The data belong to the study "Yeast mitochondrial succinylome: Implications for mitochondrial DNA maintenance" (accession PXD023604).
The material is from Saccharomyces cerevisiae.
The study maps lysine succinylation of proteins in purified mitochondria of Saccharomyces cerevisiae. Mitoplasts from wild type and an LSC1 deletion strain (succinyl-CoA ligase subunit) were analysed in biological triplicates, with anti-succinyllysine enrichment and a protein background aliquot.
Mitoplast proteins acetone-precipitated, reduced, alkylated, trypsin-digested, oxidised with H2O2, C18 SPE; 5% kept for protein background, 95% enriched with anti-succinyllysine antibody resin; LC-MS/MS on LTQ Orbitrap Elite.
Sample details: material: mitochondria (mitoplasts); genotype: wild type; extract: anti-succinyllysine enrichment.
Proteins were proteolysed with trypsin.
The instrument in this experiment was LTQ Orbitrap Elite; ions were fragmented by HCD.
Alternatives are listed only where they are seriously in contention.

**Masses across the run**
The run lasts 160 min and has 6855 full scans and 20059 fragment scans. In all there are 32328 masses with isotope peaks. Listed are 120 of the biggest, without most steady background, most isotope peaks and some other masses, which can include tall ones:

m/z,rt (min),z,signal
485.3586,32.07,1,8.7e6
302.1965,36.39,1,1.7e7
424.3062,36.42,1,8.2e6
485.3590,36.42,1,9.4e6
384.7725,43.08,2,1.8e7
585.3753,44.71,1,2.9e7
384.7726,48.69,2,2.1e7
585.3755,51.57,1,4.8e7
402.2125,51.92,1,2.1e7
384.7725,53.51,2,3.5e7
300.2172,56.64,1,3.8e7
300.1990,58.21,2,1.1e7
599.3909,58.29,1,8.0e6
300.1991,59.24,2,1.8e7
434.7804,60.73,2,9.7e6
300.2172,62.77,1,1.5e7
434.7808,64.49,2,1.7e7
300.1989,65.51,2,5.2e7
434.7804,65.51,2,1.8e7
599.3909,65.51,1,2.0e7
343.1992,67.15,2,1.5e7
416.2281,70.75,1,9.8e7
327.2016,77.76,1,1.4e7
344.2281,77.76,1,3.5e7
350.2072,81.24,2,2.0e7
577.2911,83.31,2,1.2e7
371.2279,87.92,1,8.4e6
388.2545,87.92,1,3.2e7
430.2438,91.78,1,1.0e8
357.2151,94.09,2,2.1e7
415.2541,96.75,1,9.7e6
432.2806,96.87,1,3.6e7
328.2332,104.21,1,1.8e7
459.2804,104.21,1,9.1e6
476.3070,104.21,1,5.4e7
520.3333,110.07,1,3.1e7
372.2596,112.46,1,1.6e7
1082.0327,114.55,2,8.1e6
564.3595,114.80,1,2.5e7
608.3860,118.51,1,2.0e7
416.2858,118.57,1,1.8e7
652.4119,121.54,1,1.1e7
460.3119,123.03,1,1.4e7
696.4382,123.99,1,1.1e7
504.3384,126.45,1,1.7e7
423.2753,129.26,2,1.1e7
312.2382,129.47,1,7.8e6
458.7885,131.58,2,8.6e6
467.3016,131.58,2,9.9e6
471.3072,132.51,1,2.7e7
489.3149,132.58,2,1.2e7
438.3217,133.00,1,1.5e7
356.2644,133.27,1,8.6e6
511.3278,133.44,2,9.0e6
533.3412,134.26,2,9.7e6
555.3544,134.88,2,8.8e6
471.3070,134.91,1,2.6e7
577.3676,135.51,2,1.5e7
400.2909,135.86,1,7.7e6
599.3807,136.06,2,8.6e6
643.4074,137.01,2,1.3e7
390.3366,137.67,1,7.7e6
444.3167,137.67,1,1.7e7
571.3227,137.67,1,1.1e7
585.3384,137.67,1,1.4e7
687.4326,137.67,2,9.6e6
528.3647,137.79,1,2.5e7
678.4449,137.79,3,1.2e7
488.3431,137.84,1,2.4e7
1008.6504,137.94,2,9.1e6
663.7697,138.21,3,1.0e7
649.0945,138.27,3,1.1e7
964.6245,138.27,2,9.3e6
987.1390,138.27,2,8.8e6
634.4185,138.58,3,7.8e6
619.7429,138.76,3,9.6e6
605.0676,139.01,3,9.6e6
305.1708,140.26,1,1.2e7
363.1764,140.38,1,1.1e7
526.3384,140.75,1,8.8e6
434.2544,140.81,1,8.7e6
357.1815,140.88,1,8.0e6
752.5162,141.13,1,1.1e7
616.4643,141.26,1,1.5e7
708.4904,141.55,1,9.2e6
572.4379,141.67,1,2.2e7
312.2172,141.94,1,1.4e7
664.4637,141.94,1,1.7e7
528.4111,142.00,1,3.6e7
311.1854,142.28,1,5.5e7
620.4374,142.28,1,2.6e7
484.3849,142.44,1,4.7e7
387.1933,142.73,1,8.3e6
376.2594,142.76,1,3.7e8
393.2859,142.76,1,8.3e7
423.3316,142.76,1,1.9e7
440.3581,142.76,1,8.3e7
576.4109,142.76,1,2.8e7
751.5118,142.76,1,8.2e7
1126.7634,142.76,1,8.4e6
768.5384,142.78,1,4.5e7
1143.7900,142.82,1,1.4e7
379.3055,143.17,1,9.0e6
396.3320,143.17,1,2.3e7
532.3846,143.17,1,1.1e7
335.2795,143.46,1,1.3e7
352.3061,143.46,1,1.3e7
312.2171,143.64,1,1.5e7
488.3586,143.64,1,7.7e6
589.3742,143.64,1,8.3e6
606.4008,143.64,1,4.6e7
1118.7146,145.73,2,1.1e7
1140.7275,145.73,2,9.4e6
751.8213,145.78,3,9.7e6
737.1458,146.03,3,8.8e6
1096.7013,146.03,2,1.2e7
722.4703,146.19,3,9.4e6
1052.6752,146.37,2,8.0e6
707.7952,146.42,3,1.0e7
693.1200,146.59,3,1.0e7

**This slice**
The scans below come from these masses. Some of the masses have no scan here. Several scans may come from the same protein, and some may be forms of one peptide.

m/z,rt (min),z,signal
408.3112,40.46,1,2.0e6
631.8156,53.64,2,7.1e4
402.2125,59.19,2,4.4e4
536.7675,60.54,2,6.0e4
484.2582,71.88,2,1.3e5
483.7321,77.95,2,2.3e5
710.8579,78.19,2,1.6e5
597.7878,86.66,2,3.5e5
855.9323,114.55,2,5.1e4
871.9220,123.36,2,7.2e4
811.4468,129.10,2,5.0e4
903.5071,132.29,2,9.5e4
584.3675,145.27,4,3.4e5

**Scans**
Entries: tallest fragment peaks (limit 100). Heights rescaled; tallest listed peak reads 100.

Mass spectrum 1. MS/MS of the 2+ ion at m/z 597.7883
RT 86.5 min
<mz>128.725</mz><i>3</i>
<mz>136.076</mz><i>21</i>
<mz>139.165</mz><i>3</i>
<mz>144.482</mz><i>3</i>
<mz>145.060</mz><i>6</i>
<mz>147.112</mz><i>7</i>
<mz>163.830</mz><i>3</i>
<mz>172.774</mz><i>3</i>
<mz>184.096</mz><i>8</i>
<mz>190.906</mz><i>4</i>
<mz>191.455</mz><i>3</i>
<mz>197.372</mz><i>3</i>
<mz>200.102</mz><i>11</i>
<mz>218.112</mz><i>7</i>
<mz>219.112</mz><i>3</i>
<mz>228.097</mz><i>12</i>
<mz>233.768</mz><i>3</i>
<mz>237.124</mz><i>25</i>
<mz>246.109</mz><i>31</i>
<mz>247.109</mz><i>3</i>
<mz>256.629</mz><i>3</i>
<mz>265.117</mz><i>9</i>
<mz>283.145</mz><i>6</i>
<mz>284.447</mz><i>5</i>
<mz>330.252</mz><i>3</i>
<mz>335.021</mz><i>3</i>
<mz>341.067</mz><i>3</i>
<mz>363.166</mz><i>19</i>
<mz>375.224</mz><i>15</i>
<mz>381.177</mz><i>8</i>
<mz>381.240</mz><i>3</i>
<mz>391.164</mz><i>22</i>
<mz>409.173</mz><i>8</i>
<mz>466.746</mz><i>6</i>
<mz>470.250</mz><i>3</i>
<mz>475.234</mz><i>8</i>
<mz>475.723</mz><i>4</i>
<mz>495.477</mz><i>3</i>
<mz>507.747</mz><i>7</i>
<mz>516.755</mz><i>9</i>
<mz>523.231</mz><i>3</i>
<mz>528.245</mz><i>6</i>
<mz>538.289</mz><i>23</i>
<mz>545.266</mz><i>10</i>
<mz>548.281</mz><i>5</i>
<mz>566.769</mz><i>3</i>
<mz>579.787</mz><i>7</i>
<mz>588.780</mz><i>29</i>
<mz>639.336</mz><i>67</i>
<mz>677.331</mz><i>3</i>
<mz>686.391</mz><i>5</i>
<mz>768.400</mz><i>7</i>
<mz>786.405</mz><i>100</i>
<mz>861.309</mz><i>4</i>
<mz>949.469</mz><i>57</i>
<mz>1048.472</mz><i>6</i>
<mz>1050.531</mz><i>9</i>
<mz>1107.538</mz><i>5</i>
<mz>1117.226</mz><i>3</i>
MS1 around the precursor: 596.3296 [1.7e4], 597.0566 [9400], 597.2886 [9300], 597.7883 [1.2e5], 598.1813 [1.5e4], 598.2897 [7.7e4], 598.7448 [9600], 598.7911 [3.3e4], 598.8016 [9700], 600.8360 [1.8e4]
Marked peaks: y1 (147.112); y2 (375.224); y3 (538.289); y4 (639.336); y5 (786.405); y6 (949.469); y6++ (475.234); y8 (1107.538); b2 (145.060); b3 (246.109); b4 (409.173); b8 (1048.472); y5-H2O (768.400); y7-H2O++ (516.755); y8-H2O++ (545.266); b3-H2O (228.097); b4-H2O (391.164); a3 (218.112); a4 (381.177); parent-H2O++ (588.780); int(TY-CO) (237.124); int(TY-H2O) (247.109); int(TY) (265.117); Imm-Y (136.076)
Hits:
1) SGTYFTYK[Succinyl]K - moderate, 75%
2) SGTYFTYKK[Succinyl] - very low, 15%
These differ only in where the modification sits.
Protein: UPF0495 protein YPR010C-A (YPR010C-A, A5Z2X5)

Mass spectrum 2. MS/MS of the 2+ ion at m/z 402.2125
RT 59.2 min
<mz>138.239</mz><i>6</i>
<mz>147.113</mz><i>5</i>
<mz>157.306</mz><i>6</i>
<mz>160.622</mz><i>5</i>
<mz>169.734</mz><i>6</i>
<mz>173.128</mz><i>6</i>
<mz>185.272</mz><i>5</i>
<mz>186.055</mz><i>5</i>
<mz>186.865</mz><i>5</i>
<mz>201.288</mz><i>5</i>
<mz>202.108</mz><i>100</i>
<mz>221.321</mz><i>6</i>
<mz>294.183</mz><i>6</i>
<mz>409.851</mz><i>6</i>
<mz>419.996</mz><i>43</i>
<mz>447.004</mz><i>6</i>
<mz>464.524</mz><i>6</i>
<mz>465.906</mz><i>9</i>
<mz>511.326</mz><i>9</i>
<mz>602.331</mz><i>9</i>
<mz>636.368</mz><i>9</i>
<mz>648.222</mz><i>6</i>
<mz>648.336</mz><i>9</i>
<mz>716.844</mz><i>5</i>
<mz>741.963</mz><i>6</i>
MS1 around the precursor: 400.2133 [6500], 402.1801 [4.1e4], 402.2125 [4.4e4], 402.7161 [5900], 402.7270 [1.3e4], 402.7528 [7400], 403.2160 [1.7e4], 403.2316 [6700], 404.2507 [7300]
Marked peaks: no ion series assigned
Hits: no confident match

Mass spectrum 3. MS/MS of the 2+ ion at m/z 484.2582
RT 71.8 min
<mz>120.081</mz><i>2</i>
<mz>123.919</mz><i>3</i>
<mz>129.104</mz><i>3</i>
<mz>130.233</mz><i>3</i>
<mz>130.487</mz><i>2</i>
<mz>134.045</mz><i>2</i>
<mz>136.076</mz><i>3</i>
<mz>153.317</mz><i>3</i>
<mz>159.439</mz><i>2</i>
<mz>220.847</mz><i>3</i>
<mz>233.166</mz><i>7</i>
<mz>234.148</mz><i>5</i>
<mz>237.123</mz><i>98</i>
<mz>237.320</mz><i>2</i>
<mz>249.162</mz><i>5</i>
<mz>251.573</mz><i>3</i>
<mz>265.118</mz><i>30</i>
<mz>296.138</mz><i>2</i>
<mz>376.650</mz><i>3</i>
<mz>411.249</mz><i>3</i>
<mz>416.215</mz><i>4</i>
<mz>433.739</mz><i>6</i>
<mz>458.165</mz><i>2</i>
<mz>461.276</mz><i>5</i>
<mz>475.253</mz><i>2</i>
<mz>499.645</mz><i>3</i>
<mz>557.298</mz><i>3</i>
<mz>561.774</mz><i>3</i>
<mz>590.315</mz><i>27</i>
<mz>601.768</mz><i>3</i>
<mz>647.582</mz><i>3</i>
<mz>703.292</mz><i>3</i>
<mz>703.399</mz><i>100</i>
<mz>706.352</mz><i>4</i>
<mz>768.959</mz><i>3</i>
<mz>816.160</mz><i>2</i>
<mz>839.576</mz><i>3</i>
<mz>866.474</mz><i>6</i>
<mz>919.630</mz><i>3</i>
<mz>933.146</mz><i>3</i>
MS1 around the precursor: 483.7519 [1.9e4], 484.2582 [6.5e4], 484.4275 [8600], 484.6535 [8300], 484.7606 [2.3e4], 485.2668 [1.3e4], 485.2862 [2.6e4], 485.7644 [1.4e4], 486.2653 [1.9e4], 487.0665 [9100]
Marked peaks: y2 (234.148); y4 (461.276); y5 (590.315); y6 (703.399); y7 (866.474); y7++ (433.739); b2 (265.118); y1-H2O (129.104); a2 (237.123); parent-H2O++ (475.253); Imm-Y (136.076)
Hits:
1) TYIENLSK - very high, 99%
Protein: Altered inheritance of mitochondria protein 24, mitochondrial (AIM24, P47127)

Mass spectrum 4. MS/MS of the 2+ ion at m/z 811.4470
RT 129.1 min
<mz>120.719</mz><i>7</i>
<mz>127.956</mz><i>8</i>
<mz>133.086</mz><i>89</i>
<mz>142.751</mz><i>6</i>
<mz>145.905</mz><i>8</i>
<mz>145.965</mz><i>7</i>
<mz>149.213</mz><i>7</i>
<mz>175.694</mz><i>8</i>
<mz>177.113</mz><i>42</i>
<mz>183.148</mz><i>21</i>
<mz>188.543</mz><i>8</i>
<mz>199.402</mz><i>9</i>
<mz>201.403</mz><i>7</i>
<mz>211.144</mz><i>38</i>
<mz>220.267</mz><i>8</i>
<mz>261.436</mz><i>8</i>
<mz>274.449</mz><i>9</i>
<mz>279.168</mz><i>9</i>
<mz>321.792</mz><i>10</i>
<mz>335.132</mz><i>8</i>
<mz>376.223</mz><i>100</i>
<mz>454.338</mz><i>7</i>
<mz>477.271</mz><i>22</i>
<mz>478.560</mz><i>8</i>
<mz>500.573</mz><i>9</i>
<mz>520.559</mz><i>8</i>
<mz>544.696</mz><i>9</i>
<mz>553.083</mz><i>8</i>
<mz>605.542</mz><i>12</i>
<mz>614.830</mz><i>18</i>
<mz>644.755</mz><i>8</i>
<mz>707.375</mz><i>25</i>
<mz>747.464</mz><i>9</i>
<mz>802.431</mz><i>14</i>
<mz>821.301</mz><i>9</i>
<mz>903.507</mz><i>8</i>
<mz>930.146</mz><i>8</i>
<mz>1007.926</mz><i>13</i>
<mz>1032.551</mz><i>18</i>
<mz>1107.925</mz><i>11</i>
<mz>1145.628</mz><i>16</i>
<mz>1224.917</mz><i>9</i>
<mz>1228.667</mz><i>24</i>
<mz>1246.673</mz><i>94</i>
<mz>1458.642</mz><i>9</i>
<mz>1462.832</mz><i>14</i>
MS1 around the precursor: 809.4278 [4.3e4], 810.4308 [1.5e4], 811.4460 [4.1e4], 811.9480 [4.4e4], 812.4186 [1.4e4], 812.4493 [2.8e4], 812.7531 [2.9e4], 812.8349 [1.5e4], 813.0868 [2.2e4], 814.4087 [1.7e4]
Marked peaks: y2 (279.168); y3 (376.223); y4 (477.271); b7 (707.375); b9 (903.507); b10 (1032.551); b11 (1145.628); b12 (1246.673); b12-H2O (1228.667); b12-H2O++ (614.830); parent-H2O++ (802.431); int(IP-CO) (183.148); int(IP) (211.144)
Hits:
1) TSGGYKIPVELTPLF - high, 90%
Protein: UPF0495 protein YPR010C-A (YPR010C-A, A5Z2X5)

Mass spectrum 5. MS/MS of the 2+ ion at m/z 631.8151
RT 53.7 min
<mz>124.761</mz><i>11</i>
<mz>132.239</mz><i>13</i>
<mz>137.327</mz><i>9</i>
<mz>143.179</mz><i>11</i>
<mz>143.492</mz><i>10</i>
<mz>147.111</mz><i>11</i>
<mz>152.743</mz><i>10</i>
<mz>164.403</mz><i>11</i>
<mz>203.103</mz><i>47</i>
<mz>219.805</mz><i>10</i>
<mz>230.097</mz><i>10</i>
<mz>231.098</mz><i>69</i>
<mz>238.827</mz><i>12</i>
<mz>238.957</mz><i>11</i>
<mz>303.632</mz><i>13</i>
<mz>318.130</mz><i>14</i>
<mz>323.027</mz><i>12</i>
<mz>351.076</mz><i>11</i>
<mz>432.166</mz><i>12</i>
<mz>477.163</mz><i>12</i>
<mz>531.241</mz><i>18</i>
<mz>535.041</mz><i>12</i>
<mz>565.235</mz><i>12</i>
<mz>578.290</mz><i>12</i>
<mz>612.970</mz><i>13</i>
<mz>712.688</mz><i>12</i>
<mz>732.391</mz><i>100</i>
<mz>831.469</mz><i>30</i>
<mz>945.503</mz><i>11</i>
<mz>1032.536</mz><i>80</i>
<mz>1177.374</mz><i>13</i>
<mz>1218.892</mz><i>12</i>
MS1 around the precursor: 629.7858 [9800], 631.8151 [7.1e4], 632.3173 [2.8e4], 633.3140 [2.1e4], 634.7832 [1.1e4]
Marked peaks: y5 (732.391); y7 (945.503); y8 (1032.536); b2 (231.098); b3 (318.130); b5 (531.241); a2 (203.103)
Hits:
1) TESNVVTK[Succinyl]ER - high, 90%
Protein: Altered inheritance of mitochondria protein 24, mitochondrial (AIM24, P47127)

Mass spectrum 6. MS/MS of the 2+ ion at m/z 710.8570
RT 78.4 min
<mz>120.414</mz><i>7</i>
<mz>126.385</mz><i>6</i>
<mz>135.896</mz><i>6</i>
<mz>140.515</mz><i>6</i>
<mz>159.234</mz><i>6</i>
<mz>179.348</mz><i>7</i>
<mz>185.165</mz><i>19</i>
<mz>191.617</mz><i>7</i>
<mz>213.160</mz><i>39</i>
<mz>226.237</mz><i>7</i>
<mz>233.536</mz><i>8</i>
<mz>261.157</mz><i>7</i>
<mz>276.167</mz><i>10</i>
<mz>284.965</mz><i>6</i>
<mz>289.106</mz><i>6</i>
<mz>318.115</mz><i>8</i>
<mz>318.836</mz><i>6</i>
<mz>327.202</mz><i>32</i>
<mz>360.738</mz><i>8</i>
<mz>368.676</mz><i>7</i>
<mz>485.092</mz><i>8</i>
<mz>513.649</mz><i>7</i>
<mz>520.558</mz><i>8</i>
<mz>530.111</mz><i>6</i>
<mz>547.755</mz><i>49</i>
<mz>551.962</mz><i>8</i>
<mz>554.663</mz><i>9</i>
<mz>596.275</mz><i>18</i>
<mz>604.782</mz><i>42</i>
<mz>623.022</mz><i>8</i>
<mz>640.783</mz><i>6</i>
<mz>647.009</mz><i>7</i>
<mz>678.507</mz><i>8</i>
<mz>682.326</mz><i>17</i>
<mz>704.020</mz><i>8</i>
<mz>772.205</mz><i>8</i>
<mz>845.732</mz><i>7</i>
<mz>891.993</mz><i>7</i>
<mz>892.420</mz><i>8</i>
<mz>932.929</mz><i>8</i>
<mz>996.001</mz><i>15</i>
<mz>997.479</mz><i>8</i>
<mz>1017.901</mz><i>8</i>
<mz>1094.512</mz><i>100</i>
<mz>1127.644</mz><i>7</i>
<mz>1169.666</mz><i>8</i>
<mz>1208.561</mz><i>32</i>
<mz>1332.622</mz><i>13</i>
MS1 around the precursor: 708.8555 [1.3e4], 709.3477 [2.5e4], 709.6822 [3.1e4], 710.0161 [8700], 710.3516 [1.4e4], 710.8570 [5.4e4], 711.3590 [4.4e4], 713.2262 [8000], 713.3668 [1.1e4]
Marked peaks: y2 (276.167); y5 (682.326); y8 (1094.512); y8++ (547.755); y9 (1208.561); y9++ (604.782); b2 (213.160); b3 (327.202); y6-H2O (892.420); y9-NH3++ (596.275); a2 (185.165)
Hits:
1) VLNPSK[Succinyl]YQDTR - high, 90%
Protein: Cytochrome c oxidase assembly factor 3, mitochondrial (COA3, Q3E7B2)

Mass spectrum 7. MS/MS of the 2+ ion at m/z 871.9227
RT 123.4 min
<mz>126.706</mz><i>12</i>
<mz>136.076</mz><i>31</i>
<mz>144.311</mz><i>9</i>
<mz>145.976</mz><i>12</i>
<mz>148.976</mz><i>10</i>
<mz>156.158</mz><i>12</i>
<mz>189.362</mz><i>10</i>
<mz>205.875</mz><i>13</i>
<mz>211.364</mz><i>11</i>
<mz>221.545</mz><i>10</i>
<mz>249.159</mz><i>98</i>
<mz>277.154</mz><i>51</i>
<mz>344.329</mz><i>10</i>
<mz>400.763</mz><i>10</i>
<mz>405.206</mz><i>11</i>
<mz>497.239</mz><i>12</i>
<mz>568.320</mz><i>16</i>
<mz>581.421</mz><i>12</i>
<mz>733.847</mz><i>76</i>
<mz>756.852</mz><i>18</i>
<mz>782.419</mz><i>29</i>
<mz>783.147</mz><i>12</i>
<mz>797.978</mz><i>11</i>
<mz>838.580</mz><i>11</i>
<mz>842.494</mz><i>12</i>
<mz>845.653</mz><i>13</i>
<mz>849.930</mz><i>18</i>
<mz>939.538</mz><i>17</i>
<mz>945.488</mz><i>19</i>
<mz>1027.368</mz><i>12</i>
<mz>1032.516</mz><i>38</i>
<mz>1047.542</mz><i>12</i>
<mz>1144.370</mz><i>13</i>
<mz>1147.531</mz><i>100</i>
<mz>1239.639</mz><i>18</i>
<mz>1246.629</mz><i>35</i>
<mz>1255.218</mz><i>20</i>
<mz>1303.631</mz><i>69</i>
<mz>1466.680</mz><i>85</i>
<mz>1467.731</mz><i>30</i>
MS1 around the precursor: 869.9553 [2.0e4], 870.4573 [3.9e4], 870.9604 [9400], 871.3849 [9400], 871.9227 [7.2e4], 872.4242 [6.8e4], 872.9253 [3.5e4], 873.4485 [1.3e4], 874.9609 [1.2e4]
Marked peaks: y5 (782.419); y6 (945.488); y7 (1032.516); y8 (1147.531); y10 (1303.631); y11 (1466.680); y11++ (733.847); b2 (277.154); b4 (497.239); a2 (249.159); Imm-Y (136.076)
Hits:
1) YIYGVDSYFM[Oxidation]KIK[Succinyl] - moderate, 65%
2) YIYGVDSYFM[Oxidation]K[Succinyl]IK - very low, 35%
These differ only in where the modification sits.
Protein: Altered inheritance of mitochondria protein 24, mitochondrial (AIM24, P47127)

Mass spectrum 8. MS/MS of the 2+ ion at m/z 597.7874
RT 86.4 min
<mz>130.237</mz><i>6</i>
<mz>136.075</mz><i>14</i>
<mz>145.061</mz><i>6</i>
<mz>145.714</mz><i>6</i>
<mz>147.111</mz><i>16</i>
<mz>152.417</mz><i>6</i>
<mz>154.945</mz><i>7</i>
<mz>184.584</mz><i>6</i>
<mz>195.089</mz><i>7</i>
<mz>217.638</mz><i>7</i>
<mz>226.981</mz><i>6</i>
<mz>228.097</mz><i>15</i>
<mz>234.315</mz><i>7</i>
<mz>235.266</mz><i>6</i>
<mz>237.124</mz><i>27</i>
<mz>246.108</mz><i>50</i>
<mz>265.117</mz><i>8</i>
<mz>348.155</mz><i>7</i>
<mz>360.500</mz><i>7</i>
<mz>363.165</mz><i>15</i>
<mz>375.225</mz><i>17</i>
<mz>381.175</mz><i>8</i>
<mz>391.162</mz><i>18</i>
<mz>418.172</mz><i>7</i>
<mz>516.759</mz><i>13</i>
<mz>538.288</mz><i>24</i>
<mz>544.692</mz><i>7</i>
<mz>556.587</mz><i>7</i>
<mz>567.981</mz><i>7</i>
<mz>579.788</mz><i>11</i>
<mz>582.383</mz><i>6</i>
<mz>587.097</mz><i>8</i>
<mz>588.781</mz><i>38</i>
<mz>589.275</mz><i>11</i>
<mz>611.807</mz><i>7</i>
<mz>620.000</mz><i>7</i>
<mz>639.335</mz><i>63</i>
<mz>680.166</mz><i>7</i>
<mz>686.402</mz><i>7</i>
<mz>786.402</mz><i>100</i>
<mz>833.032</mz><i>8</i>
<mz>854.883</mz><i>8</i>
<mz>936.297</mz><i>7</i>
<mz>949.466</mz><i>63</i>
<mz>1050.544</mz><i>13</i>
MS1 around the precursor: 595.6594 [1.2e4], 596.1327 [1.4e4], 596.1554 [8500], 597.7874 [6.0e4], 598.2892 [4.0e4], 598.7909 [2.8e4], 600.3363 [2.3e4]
Marked peaks: y1 (147.111); y2 (375.225); y3 (538.288); y4 (639.335); y5 (786.402); y6 (949.466); b2 (145.061); b3 (246.108); y7-H2O++ (516.759); b3-H2O (228.097); b4-H2O (391.162); parent-H2O++ (588.781); parent-NH3++ (589.275); int(TY-CO) (237.124); int(TY) (265.117); Imm-Y (136.075)
Hits:
1) SGTYFTYK[Succinyl]K - moderate, 75%
2) SGTYFTYKK[Succinyl] - very low, 15%
These differ only in where the modification sits.
Protein: UPF0495 protein YPR010C-A (YPR010C-A, A5Z2X5)

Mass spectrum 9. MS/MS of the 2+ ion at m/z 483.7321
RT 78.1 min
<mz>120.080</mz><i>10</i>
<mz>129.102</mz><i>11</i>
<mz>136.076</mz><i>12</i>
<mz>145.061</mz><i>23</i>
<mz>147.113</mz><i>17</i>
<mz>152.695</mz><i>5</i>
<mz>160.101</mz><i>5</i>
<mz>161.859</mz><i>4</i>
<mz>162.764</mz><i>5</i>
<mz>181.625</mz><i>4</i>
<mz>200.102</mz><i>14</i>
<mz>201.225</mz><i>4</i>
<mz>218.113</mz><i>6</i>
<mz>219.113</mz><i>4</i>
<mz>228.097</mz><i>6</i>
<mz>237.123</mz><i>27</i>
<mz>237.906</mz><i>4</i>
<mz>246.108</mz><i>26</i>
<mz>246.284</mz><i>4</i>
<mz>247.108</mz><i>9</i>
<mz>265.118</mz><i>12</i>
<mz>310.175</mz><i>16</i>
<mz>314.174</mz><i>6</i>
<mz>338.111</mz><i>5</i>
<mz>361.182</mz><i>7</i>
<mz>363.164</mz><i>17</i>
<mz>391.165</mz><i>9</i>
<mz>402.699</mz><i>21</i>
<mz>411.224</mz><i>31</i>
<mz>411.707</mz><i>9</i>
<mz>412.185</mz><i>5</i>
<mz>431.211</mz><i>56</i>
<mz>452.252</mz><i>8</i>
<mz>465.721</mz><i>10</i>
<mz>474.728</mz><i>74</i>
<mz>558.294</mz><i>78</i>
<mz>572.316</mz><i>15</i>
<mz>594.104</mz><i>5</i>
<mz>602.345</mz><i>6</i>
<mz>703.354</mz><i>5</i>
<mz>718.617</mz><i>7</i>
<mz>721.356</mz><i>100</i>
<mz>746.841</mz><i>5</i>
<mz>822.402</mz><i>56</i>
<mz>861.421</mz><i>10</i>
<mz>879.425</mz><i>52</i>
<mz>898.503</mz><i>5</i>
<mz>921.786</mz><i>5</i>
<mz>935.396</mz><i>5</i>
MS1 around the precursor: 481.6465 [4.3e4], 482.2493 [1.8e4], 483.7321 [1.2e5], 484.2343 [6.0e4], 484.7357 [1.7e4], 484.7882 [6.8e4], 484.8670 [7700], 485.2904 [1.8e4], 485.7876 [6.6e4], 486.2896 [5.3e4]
Marked peaks: y1 (147.113); y2 (310.175); y3 (411.224); y4 (558.294); y5 (721.356); y5++ (361.182); y6 (822.402); y6++ (411.707); y7 (879.425); b2 (145.061); b3 (246.108); y1-H2O (129.102); y5-H2O (703.354); y6-H2O++ (402.699); y7-H2O (861.421); y7-H2O++ (431.211); b3-H2O (228.097); b4-H2O (391.165); a3 (218.113); parent-H2O++ (474.728); int(TY-CO) (237.123); int(TY-H2O) (247.108); int(TY) (265.118); int(TYF) (412.185); Imm-F (120.080); Imm-Y (136.076)
Hits:
1) SGTYFTYK - very high, 99%
Protein: UPF0495 protein YPR010C-A (YPR010C-A, A5Z2X5)

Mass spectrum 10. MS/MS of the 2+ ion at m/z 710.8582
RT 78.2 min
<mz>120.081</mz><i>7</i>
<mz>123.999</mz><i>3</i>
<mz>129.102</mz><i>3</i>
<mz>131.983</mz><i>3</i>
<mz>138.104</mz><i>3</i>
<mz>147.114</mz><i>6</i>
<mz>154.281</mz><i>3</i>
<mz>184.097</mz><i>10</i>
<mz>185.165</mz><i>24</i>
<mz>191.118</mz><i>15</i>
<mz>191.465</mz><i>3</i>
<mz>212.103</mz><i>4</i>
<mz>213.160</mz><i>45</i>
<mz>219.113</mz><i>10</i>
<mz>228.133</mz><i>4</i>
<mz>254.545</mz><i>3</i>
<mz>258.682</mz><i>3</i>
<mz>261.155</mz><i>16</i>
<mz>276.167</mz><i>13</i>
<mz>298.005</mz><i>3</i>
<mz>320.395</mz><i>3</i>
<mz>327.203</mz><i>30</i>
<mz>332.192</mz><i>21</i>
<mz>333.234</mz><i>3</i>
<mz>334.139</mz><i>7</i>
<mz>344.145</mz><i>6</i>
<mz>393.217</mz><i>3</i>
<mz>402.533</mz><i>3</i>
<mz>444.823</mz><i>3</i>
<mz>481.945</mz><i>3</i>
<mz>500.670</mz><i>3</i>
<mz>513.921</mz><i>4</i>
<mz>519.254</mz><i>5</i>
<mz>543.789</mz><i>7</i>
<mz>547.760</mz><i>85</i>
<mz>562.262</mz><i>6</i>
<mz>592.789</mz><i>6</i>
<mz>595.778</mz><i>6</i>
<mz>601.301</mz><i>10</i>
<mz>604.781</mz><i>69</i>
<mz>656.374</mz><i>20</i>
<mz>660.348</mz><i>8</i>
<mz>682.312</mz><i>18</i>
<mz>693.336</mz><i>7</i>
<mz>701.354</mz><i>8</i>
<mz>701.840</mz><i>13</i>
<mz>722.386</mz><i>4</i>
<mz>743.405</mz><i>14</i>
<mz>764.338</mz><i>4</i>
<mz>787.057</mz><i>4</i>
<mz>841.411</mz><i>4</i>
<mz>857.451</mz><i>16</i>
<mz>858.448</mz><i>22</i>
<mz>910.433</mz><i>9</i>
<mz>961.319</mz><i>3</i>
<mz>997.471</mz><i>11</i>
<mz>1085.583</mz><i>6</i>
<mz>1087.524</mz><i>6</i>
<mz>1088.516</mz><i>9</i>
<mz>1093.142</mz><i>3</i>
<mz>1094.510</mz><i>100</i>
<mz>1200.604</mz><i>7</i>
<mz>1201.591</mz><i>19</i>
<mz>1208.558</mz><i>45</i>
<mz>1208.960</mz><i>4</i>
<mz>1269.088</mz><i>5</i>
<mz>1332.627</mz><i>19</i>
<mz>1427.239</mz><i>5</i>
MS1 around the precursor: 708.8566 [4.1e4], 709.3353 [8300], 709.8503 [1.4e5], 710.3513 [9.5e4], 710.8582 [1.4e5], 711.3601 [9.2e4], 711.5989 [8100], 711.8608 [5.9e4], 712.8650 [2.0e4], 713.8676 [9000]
The same precursor as scan 6 and at about the same time. The peaks in common include that scan's b2, b3, y2, y5, y8, y8++, y9 and y9++.
Marked peaks: y2 (276.167); y4 (519.254); y5 (682.312); y6 (910.433); y7 (997.471); y8 (1094.510); y8++ (547.760); y9 (1208.558); y9++ (604.781); b2 (213.160); b3 (327.203); y9-H2O++ (595.778); a2 (185.165); int(NP) (212.103); int(LN) (228.133)
Hits:
1) VLNPSK[Succinyl]YQDTR - very high, 99%
Protein: Cytochrome c oxidase assembly factor 3, mitochondrial (COA3, Q3E7B2)

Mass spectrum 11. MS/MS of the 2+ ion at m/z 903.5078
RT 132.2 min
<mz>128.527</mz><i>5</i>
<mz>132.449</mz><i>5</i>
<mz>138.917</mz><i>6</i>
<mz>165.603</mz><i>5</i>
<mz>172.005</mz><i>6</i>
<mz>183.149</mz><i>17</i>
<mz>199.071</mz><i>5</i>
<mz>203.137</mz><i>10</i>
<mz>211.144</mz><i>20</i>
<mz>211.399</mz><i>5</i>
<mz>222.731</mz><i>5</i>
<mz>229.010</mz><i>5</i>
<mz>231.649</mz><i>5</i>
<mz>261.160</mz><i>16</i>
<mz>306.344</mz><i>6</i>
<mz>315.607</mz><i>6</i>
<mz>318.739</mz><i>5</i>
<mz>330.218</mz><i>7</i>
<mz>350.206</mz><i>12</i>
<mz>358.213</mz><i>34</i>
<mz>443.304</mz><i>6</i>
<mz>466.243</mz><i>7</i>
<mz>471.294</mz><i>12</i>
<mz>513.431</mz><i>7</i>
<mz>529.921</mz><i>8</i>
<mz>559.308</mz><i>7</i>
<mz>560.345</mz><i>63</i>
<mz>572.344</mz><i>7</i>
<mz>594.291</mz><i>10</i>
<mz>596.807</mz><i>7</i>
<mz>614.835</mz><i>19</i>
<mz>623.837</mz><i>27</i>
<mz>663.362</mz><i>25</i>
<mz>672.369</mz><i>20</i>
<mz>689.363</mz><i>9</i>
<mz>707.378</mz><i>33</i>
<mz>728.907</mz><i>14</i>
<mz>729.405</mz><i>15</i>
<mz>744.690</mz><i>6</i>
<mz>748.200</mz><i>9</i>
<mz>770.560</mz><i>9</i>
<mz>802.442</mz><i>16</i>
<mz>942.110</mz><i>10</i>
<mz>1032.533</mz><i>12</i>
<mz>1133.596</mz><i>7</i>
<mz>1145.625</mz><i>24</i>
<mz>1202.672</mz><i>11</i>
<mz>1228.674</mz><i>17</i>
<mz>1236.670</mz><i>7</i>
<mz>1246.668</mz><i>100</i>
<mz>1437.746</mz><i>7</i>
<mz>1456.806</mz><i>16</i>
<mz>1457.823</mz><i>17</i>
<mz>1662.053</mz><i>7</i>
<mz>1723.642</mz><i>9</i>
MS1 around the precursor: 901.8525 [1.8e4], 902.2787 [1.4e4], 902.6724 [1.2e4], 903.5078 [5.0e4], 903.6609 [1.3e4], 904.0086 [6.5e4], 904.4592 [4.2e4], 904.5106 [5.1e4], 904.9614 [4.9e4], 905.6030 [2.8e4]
Compared with scan 4, the neutral mass is about 184.12 Da heavier. Recurring here: that scan's b7, b10, b11 and b12. Moved by the same mass: scan 4's y3 to 560.345 (y5 here).
Marked peaks: y2 (203.137); y3 (350.206); y5 (560.345); b6 (594.291); b7 (707.378); b10 (1032.533); b11 (1145.625); b12 (1246.668); b12++ (623.837); b13++ (672.369); b14 (1456.806); b14++ (728.907); b15++ (802.442); b7-H2O (689.363); b12-H2O (1228.674); b12-H2O++ (614.835); b13-H2O++ (663.362); int(IP-CO) (183.149); int(IP) (211.144); int(LF) (261.160); int(PLF) (358.213); int(PLFL) (471.294); b14++ isotope (729.405)
Hits:
1) TSGGYKIPVELTPLFLA - very high, 99%
Protein: UPF0495 protein YPR010C-A (YPR010C-A, A5Z2X5)

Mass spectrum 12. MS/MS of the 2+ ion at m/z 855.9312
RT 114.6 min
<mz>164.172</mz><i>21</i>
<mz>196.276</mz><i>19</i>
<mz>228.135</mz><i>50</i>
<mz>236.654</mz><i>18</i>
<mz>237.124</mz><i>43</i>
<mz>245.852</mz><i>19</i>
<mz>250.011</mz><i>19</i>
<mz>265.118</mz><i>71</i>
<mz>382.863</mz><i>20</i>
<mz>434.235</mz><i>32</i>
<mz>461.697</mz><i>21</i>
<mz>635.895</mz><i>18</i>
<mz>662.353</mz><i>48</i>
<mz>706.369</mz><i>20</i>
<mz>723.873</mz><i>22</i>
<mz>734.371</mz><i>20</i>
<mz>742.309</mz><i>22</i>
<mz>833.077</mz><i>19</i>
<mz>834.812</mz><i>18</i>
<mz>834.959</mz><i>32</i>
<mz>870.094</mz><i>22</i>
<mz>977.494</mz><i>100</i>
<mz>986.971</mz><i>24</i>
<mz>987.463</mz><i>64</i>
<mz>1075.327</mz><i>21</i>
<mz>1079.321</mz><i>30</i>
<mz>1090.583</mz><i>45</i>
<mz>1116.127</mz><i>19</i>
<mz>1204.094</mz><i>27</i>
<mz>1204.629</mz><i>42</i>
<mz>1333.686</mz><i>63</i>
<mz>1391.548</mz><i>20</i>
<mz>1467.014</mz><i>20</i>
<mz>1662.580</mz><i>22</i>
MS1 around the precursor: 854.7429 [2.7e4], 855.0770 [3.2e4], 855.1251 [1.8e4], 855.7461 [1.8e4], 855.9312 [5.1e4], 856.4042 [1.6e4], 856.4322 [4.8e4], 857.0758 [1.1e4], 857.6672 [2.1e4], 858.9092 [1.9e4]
Compared with scan 3, this peptide measures about 743.35 Da heavier. Shared peaks include scan 3's b2. Shifted by that mass: scan 3's y2 to 977.494 (y8 here), y4 to 1204.629 (y10 here), y5 to 1333.686 (y11 here).
Marked peaks: y4 (434.235); y6 (662.353); y8 (977.494); y9 (1090.583); y10 (1204.629); y11 (1333.686); y12++ (723.873); b2 (265.118); b6 (734.371); a2 (237.124); int(NL) (228.135)
Hits:
1) TYIENLSK[Succinyl]DIATSR - very high, 99%
Protein: Altered inheritance of mitochondria protein 24, mitochondrial (AIM24, P47127)

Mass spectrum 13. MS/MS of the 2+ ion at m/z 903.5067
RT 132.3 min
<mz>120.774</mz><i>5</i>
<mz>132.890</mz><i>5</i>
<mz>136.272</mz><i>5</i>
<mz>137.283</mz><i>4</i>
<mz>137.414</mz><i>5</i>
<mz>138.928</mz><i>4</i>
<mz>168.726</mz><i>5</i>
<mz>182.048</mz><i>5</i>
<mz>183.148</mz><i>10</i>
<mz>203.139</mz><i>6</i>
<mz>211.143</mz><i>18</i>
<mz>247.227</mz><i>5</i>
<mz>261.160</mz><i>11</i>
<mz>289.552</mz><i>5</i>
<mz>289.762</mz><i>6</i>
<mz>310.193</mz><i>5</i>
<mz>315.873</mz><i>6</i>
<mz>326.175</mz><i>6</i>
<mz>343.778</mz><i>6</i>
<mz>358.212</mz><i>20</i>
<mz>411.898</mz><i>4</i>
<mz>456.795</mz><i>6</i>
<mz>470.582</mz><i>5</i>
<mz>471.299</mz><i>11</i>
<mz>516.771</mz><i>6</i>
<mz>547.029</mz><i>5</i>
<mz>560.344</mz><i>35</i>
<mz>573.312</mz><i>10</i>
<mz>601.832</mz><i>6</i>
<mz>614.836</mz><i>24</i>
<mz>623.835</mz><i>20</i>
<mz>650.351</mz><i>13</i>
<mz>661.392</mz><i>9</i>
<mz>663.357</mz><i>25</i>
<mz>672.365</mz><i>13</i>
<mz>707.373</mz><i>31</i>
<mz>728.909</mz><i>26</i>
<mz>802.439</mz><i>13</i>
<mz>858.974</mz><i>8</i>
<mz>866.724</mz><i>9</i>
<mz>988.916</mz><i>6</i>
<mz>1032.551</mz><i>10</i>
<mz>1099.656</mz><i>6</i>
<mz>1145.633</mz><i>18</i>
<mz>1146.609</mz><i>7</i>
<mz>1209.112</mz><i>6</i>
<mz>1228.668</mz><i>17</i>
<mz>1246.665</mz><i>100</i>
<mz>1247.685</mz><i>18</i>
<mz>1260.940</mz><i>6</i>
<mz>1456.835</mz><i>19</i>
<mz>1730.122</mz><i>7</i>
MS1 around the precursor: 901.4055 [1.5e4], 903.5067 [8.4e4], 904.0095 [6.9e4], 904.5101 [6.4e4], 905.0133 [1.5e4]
The same precursor as scan 11 and at about the same time. Shared peaks include that scan's b11, b12, b12++, b13++, b14++, b15++, y2 and y5.
Marked peaks: y2 (203.139); y5 (560.344); y6 (661.392); y10 (1099.656); b7 (707.373); b10 (1032.551); b10++ (516.771); b11 (1145.633); b11++ (573.312); b12 (1246.665); b12++ (623.835); b13++ (672.365); b14++ (728.909); b15++ (802.439); b16++ (858.974); b12-H2O (1228.668); b12-H2O++ (614.836); b13-H2O++ (663.357); int(IP-CO) (183.148); int(IP) (211.143); int(LF) (261.160); int(PLF) (358.212); int(PLFL) (471.299)
Hits:
1) TSGGYKIPVELTPLFLA - very high, 99%
Protein: UPF0495 protein YPR010C-A (YPR010C-A, A5Z2X5)

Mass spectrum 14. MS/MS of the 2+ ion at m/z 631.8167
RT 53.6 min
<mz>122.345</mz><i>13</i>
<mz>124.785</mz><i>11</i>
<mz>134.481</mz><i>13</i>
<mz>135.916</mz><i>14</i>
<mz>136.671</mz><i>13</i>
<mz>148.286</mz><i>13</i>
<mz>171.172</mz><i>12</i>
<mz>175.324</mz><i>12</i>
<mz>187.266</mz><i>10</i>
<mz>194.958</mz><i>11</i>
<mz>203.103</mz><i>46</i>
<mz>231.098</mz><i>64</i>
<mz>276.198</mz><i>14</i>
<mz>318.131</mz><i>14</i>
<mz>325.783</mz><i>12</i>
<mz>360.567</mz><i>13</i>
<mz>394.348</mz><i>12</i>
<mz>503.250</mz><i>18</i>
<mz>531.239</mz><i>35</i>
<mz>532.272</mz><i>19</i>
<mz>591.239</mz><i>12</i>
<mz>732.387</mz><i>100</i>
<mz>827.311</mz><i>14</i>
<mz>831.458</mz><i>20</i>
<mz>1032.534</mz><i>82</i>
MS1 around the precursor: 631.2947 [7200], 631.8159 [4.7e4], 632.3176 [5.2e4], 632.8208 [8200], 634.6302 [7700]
Same precursor as scan 5 and at about the same time. Shared peaks include scan 5's b2, b3, b5, y5 and y8.
Marked peaks: y3 (532.272); y5 (732.387); y6 (831.458); y8 (1032.534); b2 (231.098); b3 (318.131); b5 (531.239); a2 (203.103); a5 (503.250)
Hits:
1) TESNVVTK[Succinyl]ER - very high, 99%
Protein: Altered inheritance of mitochondria protein 24, mitochondrial (AIM24, P47127)

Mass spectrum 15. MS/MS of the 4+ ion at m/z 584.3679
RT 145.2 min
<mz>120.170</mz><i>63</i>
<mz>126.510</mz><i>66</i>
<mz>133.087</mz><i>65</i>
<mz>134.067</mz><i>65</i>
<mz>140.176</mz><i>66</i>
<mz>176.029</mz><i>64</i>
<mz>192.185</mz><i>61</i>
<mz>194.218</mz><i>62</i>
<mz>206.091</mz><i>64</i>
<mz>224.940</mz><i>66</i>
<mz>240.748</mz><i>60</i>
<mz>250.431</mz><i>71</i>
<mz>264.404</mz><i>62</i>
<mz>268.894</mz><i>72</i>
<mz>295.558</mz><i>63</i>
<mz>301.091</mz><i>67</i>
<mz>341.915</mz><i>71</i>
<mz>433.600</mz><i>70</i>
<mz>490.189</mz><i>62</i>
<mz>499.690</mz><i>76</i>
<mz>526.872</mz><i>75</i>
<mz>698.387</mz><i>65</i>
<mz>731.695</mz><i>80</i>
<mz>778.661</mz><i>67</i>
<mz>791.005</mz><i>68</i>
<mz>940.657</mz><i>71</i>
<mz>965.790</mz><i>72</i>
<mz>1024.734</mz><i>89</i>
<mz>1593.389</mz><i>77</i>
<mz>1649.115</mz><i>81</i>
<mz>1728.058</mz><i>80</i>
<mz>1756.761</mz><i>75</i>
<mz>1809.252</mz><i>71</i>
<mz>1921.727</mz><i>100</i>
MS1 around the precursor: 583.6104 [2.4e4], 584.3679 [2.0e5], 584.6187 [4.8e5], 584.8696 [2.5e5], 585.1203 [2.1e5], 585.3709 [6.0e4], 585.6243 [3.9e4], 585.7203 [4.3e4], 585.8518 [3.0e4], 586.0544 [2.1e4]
Marked peaks: no ion series assigned
Hits: no peptide assigned

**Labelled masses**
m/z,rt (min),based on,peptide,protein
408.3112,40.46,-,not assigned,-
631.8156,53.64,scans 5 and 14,TESNVVTK[Succinyl]ER,AIM24
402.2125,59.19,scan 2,not assigned,-
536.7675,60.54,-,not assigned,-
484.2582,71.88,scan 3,TYIENLSK,AIM24
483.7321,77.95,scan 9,SGTYFTYK,YPR010C-A
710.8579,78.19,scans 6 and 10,VLNPSK[Succinyl]YQDTR,COA3
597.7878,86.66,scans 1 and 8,SGTYFTYK[Succinyl]K (site uncertain),YPR010C-A
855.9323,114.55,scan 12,TYIENLSK[Succinyl]DIATSR,AIM24
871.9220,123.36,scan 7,YIYGVDSYFM[Oxidation]KIK[Succinyl] (site uncertain),AIM24
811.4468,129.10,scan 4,TSGGYKIPVELTPLF,YPR010C-A
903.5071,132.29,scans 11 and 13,TSGGYKIPVELTPLFLA,YPR010C-A
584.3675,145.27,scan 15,not assigned,-

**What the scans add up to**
- Scans 1, 4, 8, 9, 11 and 13: 4 peptides of UPF0495 protein YPR010C-A (YPR010C-A, A5Z2X5). These scans cover residues 14-30 and 37-45 of its 72 residues.
- Scans 3, 5, 7, 12 and 14: 4 peptides of Altered inheritance of mitochondria protein 24, mitochondrial (AIM24, P47127). These scans cover residues 25-48 and 300-312 of its 394 residues.